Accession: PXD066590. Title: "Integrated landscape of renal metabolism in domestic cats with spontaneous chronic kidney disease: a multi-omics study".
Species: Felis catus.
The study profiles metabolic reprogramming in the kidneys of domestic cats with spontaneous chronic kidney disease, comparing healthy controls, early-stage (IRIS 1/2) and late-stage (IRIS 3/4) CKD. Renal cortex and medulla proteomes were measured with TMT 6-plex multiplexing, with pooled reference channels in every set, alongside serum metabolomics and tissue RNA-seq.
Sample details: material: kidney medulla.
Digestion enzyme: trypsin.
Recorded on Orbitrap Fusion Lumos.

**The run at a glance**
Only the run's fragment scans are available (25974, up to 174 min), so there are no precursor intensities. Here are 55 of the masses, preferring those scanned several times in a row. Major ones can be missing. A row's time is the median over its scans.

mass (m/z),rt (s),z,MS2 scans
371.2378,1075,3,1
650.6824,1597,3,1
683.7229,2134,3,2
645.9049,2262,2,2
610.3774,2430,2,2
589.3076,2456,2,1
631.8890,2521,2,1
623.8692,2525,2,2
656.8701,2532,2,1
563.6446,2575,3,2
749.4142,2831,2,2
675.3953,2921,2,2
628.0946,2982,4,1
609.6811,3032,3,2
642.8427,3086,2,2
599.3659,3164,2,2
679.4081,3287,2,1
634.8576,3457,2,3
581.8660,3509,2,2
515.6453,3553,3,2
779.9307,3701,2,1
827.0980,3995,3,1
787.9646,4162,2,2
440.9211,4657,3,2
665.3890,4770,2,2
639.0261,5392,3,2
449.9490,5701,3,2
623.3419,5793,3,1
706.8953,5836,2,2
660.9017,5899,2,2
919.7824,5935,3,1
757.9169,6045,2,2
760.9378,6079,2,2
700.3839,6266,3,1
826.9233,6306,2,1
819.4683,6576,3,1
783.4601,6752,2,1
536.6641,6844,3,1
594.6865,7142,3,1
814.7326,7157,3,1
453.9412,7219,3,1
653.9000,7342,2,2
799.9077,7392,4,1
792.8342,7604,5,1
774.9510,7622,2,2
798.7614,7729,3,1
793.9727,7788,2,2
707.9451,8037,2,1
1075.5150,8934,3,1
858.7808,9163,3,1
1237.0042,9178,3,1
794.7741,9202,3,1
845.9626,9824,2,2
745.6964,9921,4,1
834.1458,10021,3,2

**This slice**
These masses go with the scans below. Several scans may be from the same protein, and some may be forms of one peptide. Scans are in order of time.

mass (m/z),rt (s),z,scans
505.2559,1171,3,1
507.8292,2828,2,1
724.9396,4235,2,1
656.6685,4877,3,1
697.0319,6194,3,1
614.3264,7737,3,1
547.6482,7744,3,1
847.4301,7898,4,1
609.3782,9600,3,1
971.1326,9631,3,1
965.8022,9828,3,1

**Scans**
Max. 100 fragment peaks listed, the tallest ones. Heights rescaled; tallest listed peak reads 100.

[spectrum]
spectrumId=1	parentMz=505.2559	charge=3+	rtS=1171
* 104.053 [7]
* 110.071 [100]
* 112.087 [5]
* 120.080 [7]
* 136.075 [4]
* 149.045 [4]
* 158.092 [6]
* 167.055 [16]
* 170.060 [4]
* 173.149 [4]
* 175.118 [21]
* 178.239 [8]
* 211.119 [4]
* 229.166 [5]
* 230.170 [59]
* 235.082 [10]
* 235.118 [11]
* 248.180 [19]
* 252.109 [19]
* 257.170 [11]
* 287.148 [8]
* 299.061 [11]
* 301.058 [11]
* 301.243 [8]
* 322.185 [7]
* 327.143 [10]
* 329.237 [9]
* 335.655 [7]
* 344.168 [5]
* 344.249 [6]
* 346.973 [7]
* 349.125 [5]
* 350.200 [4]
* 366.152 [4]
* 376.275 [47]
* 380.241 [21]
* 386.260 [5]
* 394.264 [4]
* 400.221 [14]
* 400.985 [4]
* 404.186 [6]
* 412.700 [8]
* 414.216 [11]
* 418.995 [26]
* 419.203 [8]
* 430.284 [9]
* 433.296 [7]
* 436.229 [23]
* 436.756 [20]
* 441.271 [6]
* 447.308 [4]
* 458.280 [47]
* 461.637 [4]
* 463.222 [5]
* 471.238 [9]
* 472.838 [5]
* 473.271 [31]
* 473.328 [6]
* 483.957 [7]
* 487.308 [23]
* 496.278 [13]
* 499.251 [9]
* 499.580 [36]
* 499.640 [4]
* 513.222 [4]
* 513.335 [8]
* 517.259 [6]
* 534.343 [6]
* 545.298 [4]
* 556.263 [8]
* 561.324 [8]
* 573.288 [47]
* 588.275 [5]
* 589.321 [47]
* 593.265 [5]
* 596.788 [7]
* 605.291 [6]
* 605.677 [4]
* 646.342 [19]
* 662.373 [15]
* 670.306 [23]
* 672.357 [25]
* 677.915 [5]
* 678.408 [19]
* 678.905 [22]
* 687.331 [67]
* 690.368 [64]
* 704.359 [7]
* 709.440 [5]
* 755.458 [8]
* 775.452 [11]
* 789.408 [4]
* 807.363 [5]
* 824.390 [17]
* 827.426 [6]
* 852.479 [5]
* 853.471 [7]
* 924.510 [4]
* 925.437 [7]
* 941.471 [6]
Shortlist:
  (tmt)-VEMTHNHNFR (prob. 0.99)
Peak labels: 175.118 y1; 322.185 y2; 436.229 y3; 573.288 y4; 287.148 y4^2; 687.331 y5; 344.168 y5^2; 824.390 y6; 412.700 y6^2; 925.437 y7; 463.222 y7^2; 593.265 y9^2; 329.237 b1; 458.280 b2; 589.321 b3; 690.368 b4; 827.426 b5; 414.216 b5^2; 941.471 b6; 471.238 b6^2; 596.788 b8^2; 158.092 y1-17; 419.203 y3-17; 556.263 y4-17; 670.306 y5-17; 335.655 y5-17^2; 807.363 y6-17; 404.186 y6-17^2; 672.357 b4-18; 588.275 b8-17^2; 301.243 a1; 430.284 a2; 561.324 a3; 662.373 a4; 499.251 prec-18^3; 499.580 prec-17^3; 252.109 internal-HN; 366.152 internal-NHN; 513.222 internal-NHNF; 104.053 immonium M; 110.071 immonium H; 112.087 immonium R-17; 120.080 immonium F; 230.170 cleaved tag

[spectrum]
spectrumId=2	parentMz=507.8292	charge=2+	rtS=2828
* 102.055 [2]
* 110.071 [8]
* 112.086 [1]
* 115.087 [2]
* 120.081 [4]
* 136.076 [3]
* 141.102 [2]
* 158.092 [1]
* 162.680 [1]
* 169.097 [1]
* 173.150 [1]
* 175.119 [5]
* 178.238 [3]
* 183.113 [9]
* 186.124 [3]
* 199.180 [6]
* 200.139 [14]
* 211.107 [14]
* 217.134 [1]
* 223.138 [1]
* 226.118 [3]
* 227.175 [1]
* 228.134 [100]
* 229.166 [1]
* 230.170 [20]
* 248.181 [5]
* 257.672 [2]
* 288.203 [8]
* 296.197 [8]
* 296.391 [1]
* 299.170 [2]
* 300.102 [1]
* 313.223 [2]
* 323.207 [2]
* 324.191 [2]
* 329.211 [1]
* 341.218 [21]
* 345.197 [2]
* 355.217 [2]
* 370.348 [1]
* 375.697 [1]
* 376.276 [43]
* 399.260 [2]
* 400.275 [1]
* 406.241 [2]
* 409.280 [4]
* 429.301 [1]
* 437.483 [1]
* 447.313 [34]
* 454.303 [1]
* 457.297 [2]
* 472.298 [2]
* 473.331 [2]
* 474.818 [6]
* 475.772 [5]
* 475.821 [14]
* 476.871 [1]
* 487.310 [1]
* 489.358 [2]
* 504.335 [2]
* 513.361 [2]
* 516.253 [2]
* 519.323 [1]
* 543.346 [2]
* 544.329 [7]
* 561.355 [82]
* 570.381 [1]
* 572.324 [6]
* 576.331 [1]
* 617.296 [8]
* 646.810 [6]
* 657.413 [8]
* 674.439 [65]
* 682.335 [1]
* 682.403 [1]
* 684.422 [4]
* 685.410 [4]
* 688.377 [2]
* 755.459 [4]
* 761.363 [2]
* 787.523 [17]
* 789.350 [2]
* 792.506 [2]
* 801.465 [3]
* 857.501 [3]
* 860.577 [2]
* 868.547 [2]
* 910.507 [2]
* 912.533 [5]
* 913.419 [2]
Shortlist:
  LNILNAK(tmt) (prob. 0.98)
Peak labels: 376.276 y1; 447.313 y2; 561.355 y3; 674.439 y4; 787.523 y5; 228.134 b2; 341.218 b3; 454.303 b4; 429.301 y2-18; 543.346 y3-18; 544.329 y3-17; 657.413 y4-17; 329.211 y4-17^2; 211.107 b2-17; 323.207 b3-18; 324.191 b3-17; 200.139 a2; 313.223 a3; 199.180 internal-IL-28; 227.175 internal-IL; 299.170 internal-LNA; 230.170 cleaved tag

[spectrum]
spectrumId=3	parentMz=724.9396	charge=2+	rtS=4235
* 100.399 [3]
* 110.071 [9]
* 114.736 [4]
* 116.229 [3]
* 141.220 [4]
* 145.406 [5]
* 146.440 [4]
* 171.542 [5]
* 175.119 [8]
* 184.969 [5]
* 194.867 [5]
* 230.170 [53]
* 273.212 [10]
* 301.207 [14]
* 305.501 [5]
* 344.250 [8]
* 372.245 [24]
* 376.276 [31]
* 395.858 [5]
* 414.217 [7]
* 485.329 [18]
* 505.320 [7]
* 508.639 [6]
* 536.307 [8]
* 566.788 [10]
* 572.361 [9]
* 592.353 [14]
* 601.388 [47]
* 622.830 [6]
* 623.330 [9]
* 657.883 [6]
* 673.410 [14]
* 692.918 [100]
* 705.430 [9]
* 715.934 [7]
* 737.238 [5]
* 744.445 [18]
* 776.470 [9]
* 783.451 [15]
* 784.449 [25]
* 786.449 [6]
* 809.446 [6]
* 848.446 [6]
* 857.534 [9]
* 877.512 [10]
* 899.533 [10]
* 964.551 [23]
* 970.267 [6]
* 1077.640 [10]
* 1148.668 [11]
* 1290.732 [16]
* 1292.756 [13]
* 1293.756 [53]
Shortlist:
  (tmt)-AALSTALSEK(tmt) (prob. 0.99)
Peak labels: 376.276 y1; 505.320 y2; 592.353 y3; 705.430 y4; 776.470 y5; 877.512 y6; 964.551 y7; 1077.640 y8; 1148.668 y9; 301.207 b1; 372.245 b2; 485.329 b3; 572.361 b4; 673.410 b5; 744.445 b6; 857.534 b7; 273.212 a1; 344.250 a2; 715.934 prec-18^2; 230.170 cleaved tag

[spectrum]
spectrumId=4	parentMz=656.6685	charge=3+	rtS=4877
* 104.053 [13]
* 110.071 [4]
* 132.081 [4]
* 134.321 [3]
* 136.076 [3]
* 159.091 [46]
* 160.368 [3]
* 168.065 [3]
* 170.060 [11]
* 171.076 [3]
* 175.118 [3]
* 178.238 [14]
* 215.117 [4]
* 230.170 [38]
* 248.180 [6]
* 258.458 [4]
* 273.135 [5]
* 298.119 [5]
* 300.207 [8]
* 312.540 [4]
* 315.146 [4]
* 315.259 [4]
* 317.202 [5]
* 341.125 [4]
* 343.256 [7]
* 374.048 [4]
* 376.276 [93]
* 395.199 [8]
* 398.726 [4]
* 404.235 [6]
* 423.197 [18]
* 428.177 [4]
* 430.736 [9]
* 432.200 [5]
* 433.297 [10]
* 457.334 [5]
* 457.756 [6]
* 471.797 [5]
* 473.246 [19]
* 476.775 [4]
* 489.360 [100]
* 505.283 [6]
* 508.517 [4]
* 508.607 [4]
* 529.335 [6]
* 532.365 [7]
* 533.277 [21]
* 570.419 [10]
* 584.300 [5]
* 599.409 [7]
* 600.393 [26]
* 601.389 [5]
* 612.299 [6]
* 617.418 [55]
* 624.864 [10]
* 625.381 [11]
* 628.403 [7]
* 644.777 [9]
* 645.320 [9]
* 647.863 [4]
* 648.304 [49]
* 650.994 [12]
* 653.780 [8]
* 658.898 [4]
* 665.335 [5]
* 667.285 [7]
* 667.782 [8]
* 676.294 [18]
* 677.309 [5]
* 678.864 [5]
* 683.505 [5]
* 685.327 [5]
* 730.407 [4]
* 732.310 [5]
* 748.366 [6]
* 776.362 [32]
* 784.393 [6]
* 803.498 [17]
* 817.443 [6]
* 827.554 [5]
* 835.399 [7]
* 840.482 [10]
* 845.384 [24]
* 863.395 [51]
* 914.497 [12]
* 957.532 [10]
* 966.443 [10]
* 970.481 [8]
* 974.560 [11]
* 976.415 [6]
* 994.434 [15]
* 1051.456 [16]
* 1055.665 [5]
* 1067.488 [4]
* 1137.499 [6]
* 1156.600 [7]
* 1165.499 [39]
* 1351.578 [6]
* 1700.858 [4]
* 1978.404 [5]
Shortlist:
  (tmt)-SSEDQSMGNWQIK(tmt) (prob. 0.99)
Peak labels: 376.276 y1; 489.360 y2; 617.418 y3; 803.498 y4; 974.560 y6; 317.202 b1; 404.235 b2; 533.277 b3; 648.304 b4; 776.362 b5; 863.395 b6; 994.434 b7; 1051.456 b8; 1165.499 b9; 1351.578 b10; 599.409 y3-18; 600.393 y3-17; 957.532 y6-17; 845.384 b6-18; 505.283 a3; 748.366 a5; 835.399 a6; 966.443 a7; 1137.499 a9; 650.994 prec-17^3; 315.146 internal-WQ; 104.053 immonium M; 159.091 immonium W; 230.170 cleaved tag

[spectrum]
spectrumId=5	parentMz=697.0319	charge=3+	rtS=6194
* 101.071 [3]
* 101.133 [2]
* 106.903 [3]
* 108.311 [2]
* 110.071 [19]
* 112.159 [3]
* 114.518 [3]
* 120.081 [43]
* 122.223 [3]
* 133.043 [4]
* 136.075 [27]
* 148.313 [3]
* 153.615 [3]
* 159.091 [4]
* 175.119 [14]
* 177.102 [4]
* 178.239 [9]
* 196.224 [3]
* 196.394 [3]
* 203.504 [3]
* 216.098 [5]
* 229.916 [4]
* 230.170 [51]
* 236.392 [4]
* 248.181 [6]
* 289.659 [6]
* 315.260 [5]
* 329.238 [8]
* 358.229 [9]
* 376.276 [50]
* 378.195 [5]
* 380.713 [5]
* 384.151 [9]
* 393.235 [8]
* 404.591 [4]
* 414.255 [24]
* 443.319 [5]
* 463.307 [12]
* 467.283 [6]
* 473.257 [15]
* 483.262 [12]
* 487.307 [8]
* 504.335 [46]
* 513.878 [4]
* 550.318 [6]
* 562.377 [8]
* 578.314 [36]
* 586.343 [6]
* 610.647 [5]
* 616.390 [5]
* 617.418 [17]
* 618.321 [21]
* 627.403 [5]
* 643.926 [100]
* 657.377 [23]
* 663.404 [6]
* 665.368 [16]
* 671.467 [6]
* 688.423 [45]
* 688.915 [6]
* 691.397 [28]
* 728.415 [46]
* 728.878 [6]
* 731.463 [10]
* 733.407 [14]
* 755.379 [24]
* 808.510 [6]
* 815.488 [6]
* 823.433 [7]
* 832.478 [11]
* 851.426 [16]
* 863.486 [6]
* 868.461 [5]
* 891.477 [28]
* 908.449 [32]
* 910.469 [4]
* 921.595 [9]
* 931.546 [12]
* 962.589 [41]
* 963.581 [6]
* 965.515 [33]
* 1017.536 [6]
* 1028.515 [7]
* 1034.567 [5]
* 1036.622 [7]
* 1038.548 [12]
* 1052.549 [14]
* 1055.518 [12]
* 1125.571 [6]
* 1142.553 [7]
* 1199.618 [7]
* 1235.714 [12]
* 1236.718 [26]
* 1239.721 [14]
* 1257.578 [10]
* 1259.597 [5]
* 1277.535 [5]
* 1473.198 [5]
Shortlist:
  (tmt)-YGQIC(cam)GFSDTNLQK(tmt) (prob. 0.99)
Peak labels: 376.276 y1; 504.335 y2; 617.418 y3; 731.463 y4; 1034.567 y7; 393.235 b1; 578.314 b3; 691.397 b4; 851.426 b5; 908.449 b6; 1055.518 b7; 1142.553 b8; 1257.578 b9; 487.307 y2-17; 815.488 y5-17; 1017.536 y7-17; 550.318 a3; 663.404 a4; 823.433 a5; 101.071 immonium Q; 120.081 immonium F; 133.043 immonium C(cam); 136.075 immonium Y; 230.170 cleaved tag
Likely interfering peptide: (tmt)-IQADAYFSPIHSQLDR (3+), giving 175.119 y1; 618.321 y5; 657.377 b4; 728.415 b5; 755.379 y6; 868.461 y7; 891.477 b6; 965.515 y8; 1038.548 b7; 1052.549 y9; 1125.571 b8; 1199.618 y10

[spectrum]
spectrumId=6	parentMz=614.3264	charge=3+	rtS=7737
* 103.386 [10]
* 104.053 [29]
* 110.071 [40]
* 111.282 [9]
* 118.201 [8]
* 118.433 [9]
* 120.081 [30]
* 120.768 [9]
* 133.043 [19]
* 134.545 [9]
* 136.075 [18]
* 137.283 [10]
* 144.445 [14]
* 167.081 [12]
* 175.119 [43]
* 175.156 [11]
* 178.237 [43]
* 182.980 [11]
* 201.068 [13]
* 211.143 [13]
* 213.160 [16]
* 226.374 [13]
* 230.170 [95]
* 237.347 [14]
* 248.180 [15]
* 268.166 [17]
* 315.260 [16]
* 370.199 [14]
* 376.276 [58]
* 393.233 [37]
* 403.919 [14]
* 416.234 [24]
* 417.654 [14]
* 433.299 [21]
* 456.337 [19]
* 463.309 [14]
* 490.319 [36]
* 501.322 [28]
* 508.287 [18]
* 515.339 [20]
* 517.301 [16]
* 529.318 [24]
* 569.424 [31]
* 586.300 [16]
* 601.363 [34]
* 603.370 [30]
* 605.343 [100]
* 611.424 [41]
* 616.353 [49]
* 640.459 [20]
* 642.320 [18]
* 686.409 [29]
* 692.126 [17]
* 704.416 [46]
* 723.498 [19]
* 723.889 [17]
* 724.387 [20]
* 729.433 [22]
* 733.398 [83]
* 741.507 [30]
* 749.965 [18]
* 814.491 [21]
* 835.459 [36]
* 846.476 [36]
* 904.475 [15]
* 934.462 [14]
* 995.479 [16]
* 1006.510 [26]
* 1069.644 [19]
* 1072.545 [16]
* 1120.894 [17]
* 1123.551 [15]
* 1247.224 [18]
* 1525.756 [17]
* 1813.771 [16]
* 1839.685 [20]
Shortlist:
  (tmt)-YPITMC(cam)LGAPAVYR (prob. 0.99)
Peak labels: 175.119 y1; 508.287 y4; 605.343 y5; 733.398 y7; 846.476 y8; 1006.510 y9; 393.233 b1; 603.370 b3; 704.416 b4; 835.459 b5; 995.479 b6; 686.409 b4-18; 268.166 internal-PAV; 104.053 immonium M; 133.043 immonium C(cam); 136.075 immonium Y; 230.170 cleaved tag

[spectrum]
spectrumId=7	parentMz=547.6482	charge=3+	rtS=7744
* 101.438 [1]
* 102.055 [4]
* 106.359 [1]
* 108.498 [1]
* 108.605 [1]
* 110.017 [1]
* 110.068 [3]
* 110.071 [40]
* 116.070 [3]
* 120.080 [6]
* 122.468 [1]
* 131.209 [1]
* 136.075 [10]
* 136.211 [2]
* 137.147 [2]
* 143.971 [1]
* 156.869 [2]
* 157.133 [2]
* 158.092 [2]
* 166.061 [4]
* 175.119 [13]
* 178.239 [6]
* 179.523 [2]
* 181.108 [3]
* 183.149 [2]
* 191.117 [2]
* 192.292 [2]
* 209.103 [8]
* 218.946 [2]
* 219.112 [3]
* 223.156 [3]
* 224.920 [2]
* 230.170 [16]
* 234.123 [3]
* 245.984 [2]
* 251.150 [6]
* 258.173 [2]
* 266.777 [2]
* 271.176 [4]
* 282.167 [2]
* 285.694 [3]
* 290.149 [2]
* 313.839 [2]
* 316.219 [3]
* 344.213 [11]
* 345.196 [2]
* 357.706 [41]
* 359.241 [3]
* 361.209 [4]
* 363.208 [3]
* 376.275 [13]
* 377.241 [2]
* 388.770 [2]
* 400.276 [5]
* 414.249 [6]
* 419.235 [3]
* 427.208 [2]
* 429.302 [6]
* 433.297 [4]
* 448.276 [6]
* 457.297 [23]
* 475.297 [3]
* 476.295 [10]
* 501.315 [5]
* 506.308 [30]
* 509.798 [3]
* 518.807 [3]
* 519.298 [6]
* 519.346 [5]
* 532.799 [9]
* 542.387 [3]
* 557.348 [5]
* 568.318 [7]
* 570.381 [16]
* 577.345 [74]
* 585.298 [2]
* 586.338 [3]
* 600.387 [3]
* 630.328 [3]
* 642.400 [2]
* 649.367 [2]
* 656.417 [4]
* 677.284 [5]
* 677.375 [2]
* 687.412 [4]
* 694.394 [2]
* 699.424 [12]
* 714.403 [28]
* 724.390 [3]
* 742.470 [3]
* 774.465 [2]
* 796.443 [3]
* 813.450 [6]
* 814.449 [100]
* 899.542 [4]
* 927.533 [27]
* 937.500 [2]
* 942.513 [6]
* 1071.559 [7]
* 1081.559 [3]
Shortlist:
  (tmt)-NLIEDIHAFAIR (prob. 0.99)
Peak labels: 175.119 y1; 359.241 y3; 506.308 y4; 577.345 y5; 714.403 y6; 357.706 y6^2; 414.249 y7^2; 942.513 y8; 1071.559 y9; 649.367 y11^2; 344.213 b1; 457.297 b2; 570.381 b3; 699.424 b4; 814.449 b5; 927.533 b6; 532.799 b7^2; 568.318 b8^2; 677.375 b10^2; 158.092 y1-17; 271.176 y2-17; 796.443 b5-18; 316.219 a1; 429.302 a2; 542.387 a3; 899.542 a6; 181.108 internal-HA-28; 191.117 internal-AF-28; 209.103 internal-HA; 219.112 internal-AF; 223.156 internal-IH-28; 251.150 internal-IH; 290.149 internal-AFA; 427.208 internal-HAFA; 102.055 immonium E; 110.071 immonium H; 120.080 immonium F; 230.170 cleaved tag

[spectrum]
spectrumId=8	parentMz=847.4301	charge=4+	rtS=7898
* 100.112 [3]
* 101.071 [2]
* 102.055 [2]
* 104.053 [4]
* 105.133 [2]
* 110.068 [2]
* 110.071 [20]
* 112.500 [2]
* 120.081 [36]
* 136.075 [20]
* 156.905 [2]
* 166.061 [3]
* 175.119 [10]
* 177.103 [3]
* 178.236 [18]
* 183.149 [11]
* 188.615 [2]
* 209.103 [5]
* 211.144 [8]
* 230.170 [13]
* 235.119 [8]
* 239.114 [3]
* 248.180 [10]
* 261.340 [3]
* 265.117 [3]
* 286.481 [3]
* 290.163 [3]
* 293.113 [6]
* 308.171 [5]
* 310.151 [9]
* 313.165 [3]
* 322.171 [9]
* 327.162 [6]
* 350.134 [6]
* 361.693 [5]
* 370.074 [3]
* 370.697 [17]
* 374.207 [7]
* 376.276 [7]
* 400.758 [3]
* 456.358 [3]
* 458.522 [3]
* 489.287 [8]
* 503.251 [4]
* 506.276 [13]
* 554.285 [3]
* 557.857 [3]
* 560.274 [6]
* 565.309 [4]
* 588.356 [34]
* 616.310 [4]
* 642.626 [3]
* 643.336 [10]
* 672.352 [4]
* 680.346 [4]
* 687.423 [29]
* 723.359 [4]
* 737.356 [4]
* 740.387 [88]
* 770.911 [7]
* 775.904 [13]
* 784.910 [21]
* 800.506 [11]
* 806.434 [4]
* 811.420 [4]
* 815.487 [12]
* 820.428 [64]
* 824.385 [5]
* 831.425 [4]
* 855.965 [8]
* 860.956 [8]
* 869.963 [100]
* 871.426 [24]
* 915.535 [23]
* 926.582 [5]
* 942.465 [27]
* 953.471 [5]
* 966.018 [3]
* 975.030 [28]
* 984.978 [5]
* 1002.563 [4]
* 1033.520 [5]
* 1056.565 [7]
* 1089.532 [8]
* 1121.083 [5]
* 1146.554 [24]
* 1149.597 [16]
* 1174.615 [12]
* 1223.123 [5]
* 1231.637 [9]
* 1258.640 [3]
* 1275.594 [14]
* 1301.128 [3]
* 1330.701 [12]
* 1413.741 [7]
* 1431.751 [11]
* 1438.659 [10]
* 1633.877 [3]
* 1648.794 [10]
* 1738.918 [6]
Shortlist:
  (tmt)-TTGVVLDSGDGVTHAVPIYEGFAMPHSIMR (prob. 0.99)
Peak labels: 175.119 y1; 506.276 y4; 643.336 y5; 322.171 y5^2; 740.387 y6; 370.697 y6^2; 871.426 y7; 942.465 y8; 1089.532 y9; 1146.554 y10; 1275.594 y11; 1438.659 y12; 1648.794 y14; 489.287 b3; 588.356 b4; 687.423 b5; 800.506 b6; 915.535 b7; 1002.563 b8; 1174.615 b10; 1231.637 b11; 1330.701 b12; 1431.751 b13; 784.910 b14^2; 820.428 b15^2; 1738.918 b16; 869.963 b16^2; 975.030 b18^2; 1056.565 b19^2; 1121.083 b20^2; 1149.597 b21^2; 1223.123 b22^2; 1258.640 b23^2; 313.165 y5-18^2; 723.359 y6-17; 361.693 y6-18^2; 1413.741 b13-18; 775.904 b14-18^2; 811.420 b15-18^2; 860.956 b16-18^2; 966.018 b18-18^2; 183.149 internal-PI-28; 209.103 internal-HA; 211.144 internal-PI; 235.119 internal-PH; 239.114 internal-TH; 265.117 internal-YE-28; 293.113 internal-YE; 308.171 internal-HAV; 310.151 internal-THA; 350.134 internal-YEG; 374.207 internal-PIY; 503.251 internal-PIYE; 560.274 internal-PIYEG; 102.055 immonium E; 104.053 immonium M; 110.071 immonium H; 120.081 immonium F; 136.075 immonium Y; 230.170 cleaved tag

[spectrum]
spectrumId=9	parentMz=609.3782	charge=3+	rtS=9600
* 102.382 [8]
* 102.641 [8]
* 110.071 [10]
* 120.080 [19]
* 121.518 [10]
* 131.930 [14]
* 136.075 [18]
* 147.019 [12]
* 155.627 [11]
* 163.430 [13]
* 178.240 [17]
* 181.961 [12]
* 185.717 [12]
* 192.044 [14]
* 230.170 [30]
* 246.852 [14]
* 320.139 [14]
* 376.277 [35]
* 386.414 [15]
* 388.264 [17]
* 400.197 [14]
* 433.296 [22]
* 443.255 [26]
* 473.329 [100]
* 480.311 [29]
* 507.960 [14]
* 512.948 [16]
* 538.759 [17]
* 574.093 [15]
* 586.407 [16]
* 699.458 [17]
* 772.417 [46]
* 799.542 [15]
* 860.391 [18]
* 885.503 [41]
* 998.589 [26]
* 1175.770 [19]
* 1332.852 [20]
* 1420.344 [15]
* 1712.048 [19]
Shortlist:
  (tmt)-GEVWALLLEIPK(tmt) (prob. 0.99)
Peak labels: 376.277 y1; 473.329 y2; 586.407 y3; 772.417 b5; 885.503 b6; 998.589 b7; 230.170 cleaved tag

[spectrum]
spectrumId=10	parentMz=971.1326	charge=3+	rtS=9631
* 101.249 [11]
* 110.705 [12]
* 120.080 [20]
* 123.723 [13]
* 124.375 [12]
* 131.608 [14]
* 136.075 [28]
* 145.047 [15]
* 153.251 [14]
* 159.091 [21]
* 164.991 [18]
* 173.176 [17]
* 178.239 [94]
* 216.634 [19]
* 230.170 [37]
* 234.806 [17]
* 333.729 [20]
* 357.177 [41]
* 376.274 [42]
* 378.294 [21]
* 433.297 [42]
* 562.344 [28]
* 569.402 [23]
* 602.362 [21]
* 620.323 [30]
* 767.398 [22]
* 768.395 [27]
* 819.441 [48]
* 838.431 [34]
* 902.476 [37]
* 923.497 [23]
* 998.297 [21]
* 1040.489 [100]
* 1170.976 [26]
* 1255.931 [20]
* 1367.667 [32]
Shortlist:
  (tmt)-EFNFASDVLDYWTQM(ox)EQEGK(tmt) (prob. 0.90)
Peak labels: 376.274 y1; 433.297 y2; 562.344 y3; 819.441 y5; 620.323 b3; 767.398 b4; 838.431 b5; 1040.489 b7; 1367.667 b10; 902.476 y6-64; 120.080 immonium F; 136.075 immonium Y; 159.091 immonium W; 230.170 cleaved tag

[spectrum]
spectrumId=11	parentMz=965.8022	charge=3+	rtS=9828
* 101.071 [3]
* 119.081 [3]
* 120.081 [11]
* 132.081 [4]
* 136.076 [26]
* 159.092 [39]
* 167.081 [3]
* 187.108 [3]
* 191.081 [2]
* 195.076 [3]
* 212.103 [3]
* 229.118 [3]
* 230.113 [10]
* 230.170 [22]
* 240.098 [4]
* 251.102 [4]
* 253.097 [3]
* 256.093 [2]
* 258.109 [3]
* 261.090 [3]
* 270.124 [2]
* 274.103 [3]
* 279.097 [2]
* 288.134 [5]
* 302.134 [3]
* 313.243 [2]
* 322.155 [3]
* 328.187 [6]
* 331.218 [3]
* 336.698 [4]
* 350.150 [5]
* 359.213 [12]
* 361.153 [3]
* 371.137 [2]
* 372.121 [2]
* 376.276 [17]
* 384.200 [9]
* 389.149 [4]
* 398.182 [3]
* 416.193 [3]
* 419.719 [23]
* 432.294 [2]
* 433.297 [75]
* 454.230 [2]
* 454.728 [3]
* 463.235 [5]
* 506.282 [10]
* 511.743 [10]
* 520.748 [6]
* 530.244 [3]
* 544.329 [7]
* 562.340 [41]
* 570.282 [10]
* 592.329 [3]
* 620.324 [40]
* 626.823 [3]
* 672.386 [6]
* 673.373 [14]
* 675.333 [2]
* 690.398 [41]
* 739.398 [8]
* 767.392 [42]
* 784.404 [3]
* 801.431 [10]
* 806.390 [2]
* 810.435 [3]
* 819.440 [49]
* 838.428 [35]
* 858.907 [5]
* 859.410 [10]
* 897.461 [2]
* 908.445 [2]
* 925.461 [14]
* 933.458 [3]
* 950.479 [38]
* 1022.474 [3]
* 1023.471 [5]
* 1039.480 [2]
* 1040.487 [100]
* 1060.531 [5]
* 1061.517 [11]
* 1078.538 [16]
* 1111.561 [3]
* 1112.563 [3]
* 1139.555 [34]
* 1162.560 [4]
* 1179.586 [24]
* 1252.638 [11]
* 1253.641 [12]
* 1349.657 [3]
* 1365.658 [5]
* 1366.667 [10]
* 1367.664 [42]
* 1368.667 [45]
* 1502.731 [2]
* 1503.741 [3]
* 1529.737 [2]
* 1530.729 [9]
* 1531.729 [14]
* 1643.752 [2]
Against scan 10, the neutral mass is about 15.99 Da lighter. Shared peaks include scan 10's b4, b5, b7, b10, y1, y2, y3 and y5.
Shortlist:
  (tmt)-EFNFASDVLDYWTQMEQEGK(tmt) (prob. 0.99)
Peak labels: 376.276 y1; 433.297 y2; 562.340 y3; 690.398 y4; 819.440 y5; 950.479 y6; 1078.538 y7; 1179.586 y8; 1365.658 y9; 1643.752 y11; 359.213 b1; 506.282 b2; 620.324 b3; 767.392 b4; 838.428 b5; 925.461 b6; 1040.487 b7; 1139.555 b8; 1252.638 b9; 1367.664 b10; 1530.729 b11; 544.329 y3-18; 672.386 y4-18; 673.373 y4-17; 336.698 y4-18^2; 801.431 y5-18; 933.458 y6-17; 1060.531 y7-18; 1061.517 y7-17; 1162.560 y8-17; 1022.474 b7-18; 1349.657 b10-18; 331.218 a1; 592.329 a3; 739.398 a4; 810.435 a5; 897.461 a6; 1111.561 a8; 1502.731 a11; 212.103 internal-TQ-18; 229.118 internal-LD; 230.113 internal-TQ; 240.098 internal-EQ-18; 251.102 internal-DY-28; 256.093 internal-ASD-18; 258.109 internal-EQ; 261.090 internal-ME; 270.124 internal-WT-18; 274.103 internal-ASD; 279.097 internal-DY; 288.134 internal-WT; 302.134 internal-SDV; 322.155 internal-YW-28; 328.187 internal-DVL; 350.150 internal-YW; 361.153 internal-TQM; 371.137 internal-QME-18; 389.149 internal-QME; 398.182 internal-WTQ-18; 416.193 internal-WTQ; 101.071 immonium Q; 120.081 immonium F; 136.076 immonium Y; 159.092 immonium W; 230.170 cleaved tag; 1112.563 a8 isotope; 1253.641 b9 isotope; 1368.667 b10 isotope; 1503.741 a11 isotope; 1531.729 b11 isotope

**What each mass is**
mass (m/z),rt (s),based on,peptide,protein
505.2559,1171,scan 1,(tmt)-VEMTHNHNFR,SERPIND1
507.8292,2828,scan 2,LNILNAK(tmt),SERPIND1
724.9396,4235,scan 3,(tmt)-AALSTALSEK(tmt),LMNA
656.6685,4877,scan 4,(tmt)-SSEDQSMGNWQIK(tmt),LMNA
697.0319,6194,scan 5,(tmt)-YGQIC(cam)GFSDTNLQK(tmt),NLRX1
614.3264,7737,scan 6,(tmt)-YPITMC(cam)LGAPAVYR,ACSM1
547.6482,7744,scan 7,(tmt)-NLIEDIHAFAIR,FAM114A2
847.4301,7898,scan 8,(tmt)-TTGVVLDSGDGVTHAVPIYEGFAMPHSIMR,ACTR1A
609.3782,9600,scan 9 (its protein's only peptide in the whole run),(tmt)-GEVWALLLEIPK(tmt),USP6NL (rests on one peptide)
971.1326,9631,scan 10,(tmt)-EFNFASDVLDYWTQM(ox)EQEGK(tmt),ACSM1
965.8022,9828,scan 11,(tmt)-EFNFASDVLDYWTQMEQEGK(tmt),ACSM1

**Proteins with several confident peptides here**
- Scans 1 and 2: 2 peptides of Serpin domain-containing protein (SERPIND1, A0ABI8AET7). These scans cover residues 123-129 and 302-311 of its 496 residues.
- Scans 3 and 4: 2 peptides of Lamin A/C (LMNA, A0ABI7X8J7). These scans cover residues 146-155 and 458-470 of its 634 residues.
- Scans 6, 10 and 11: 2 peptides of medium-chain acyl-CoA ligase (ACSM1, A0ABI7Z394). These scans cover residues 48-67 and 309-322 of its 577 residues.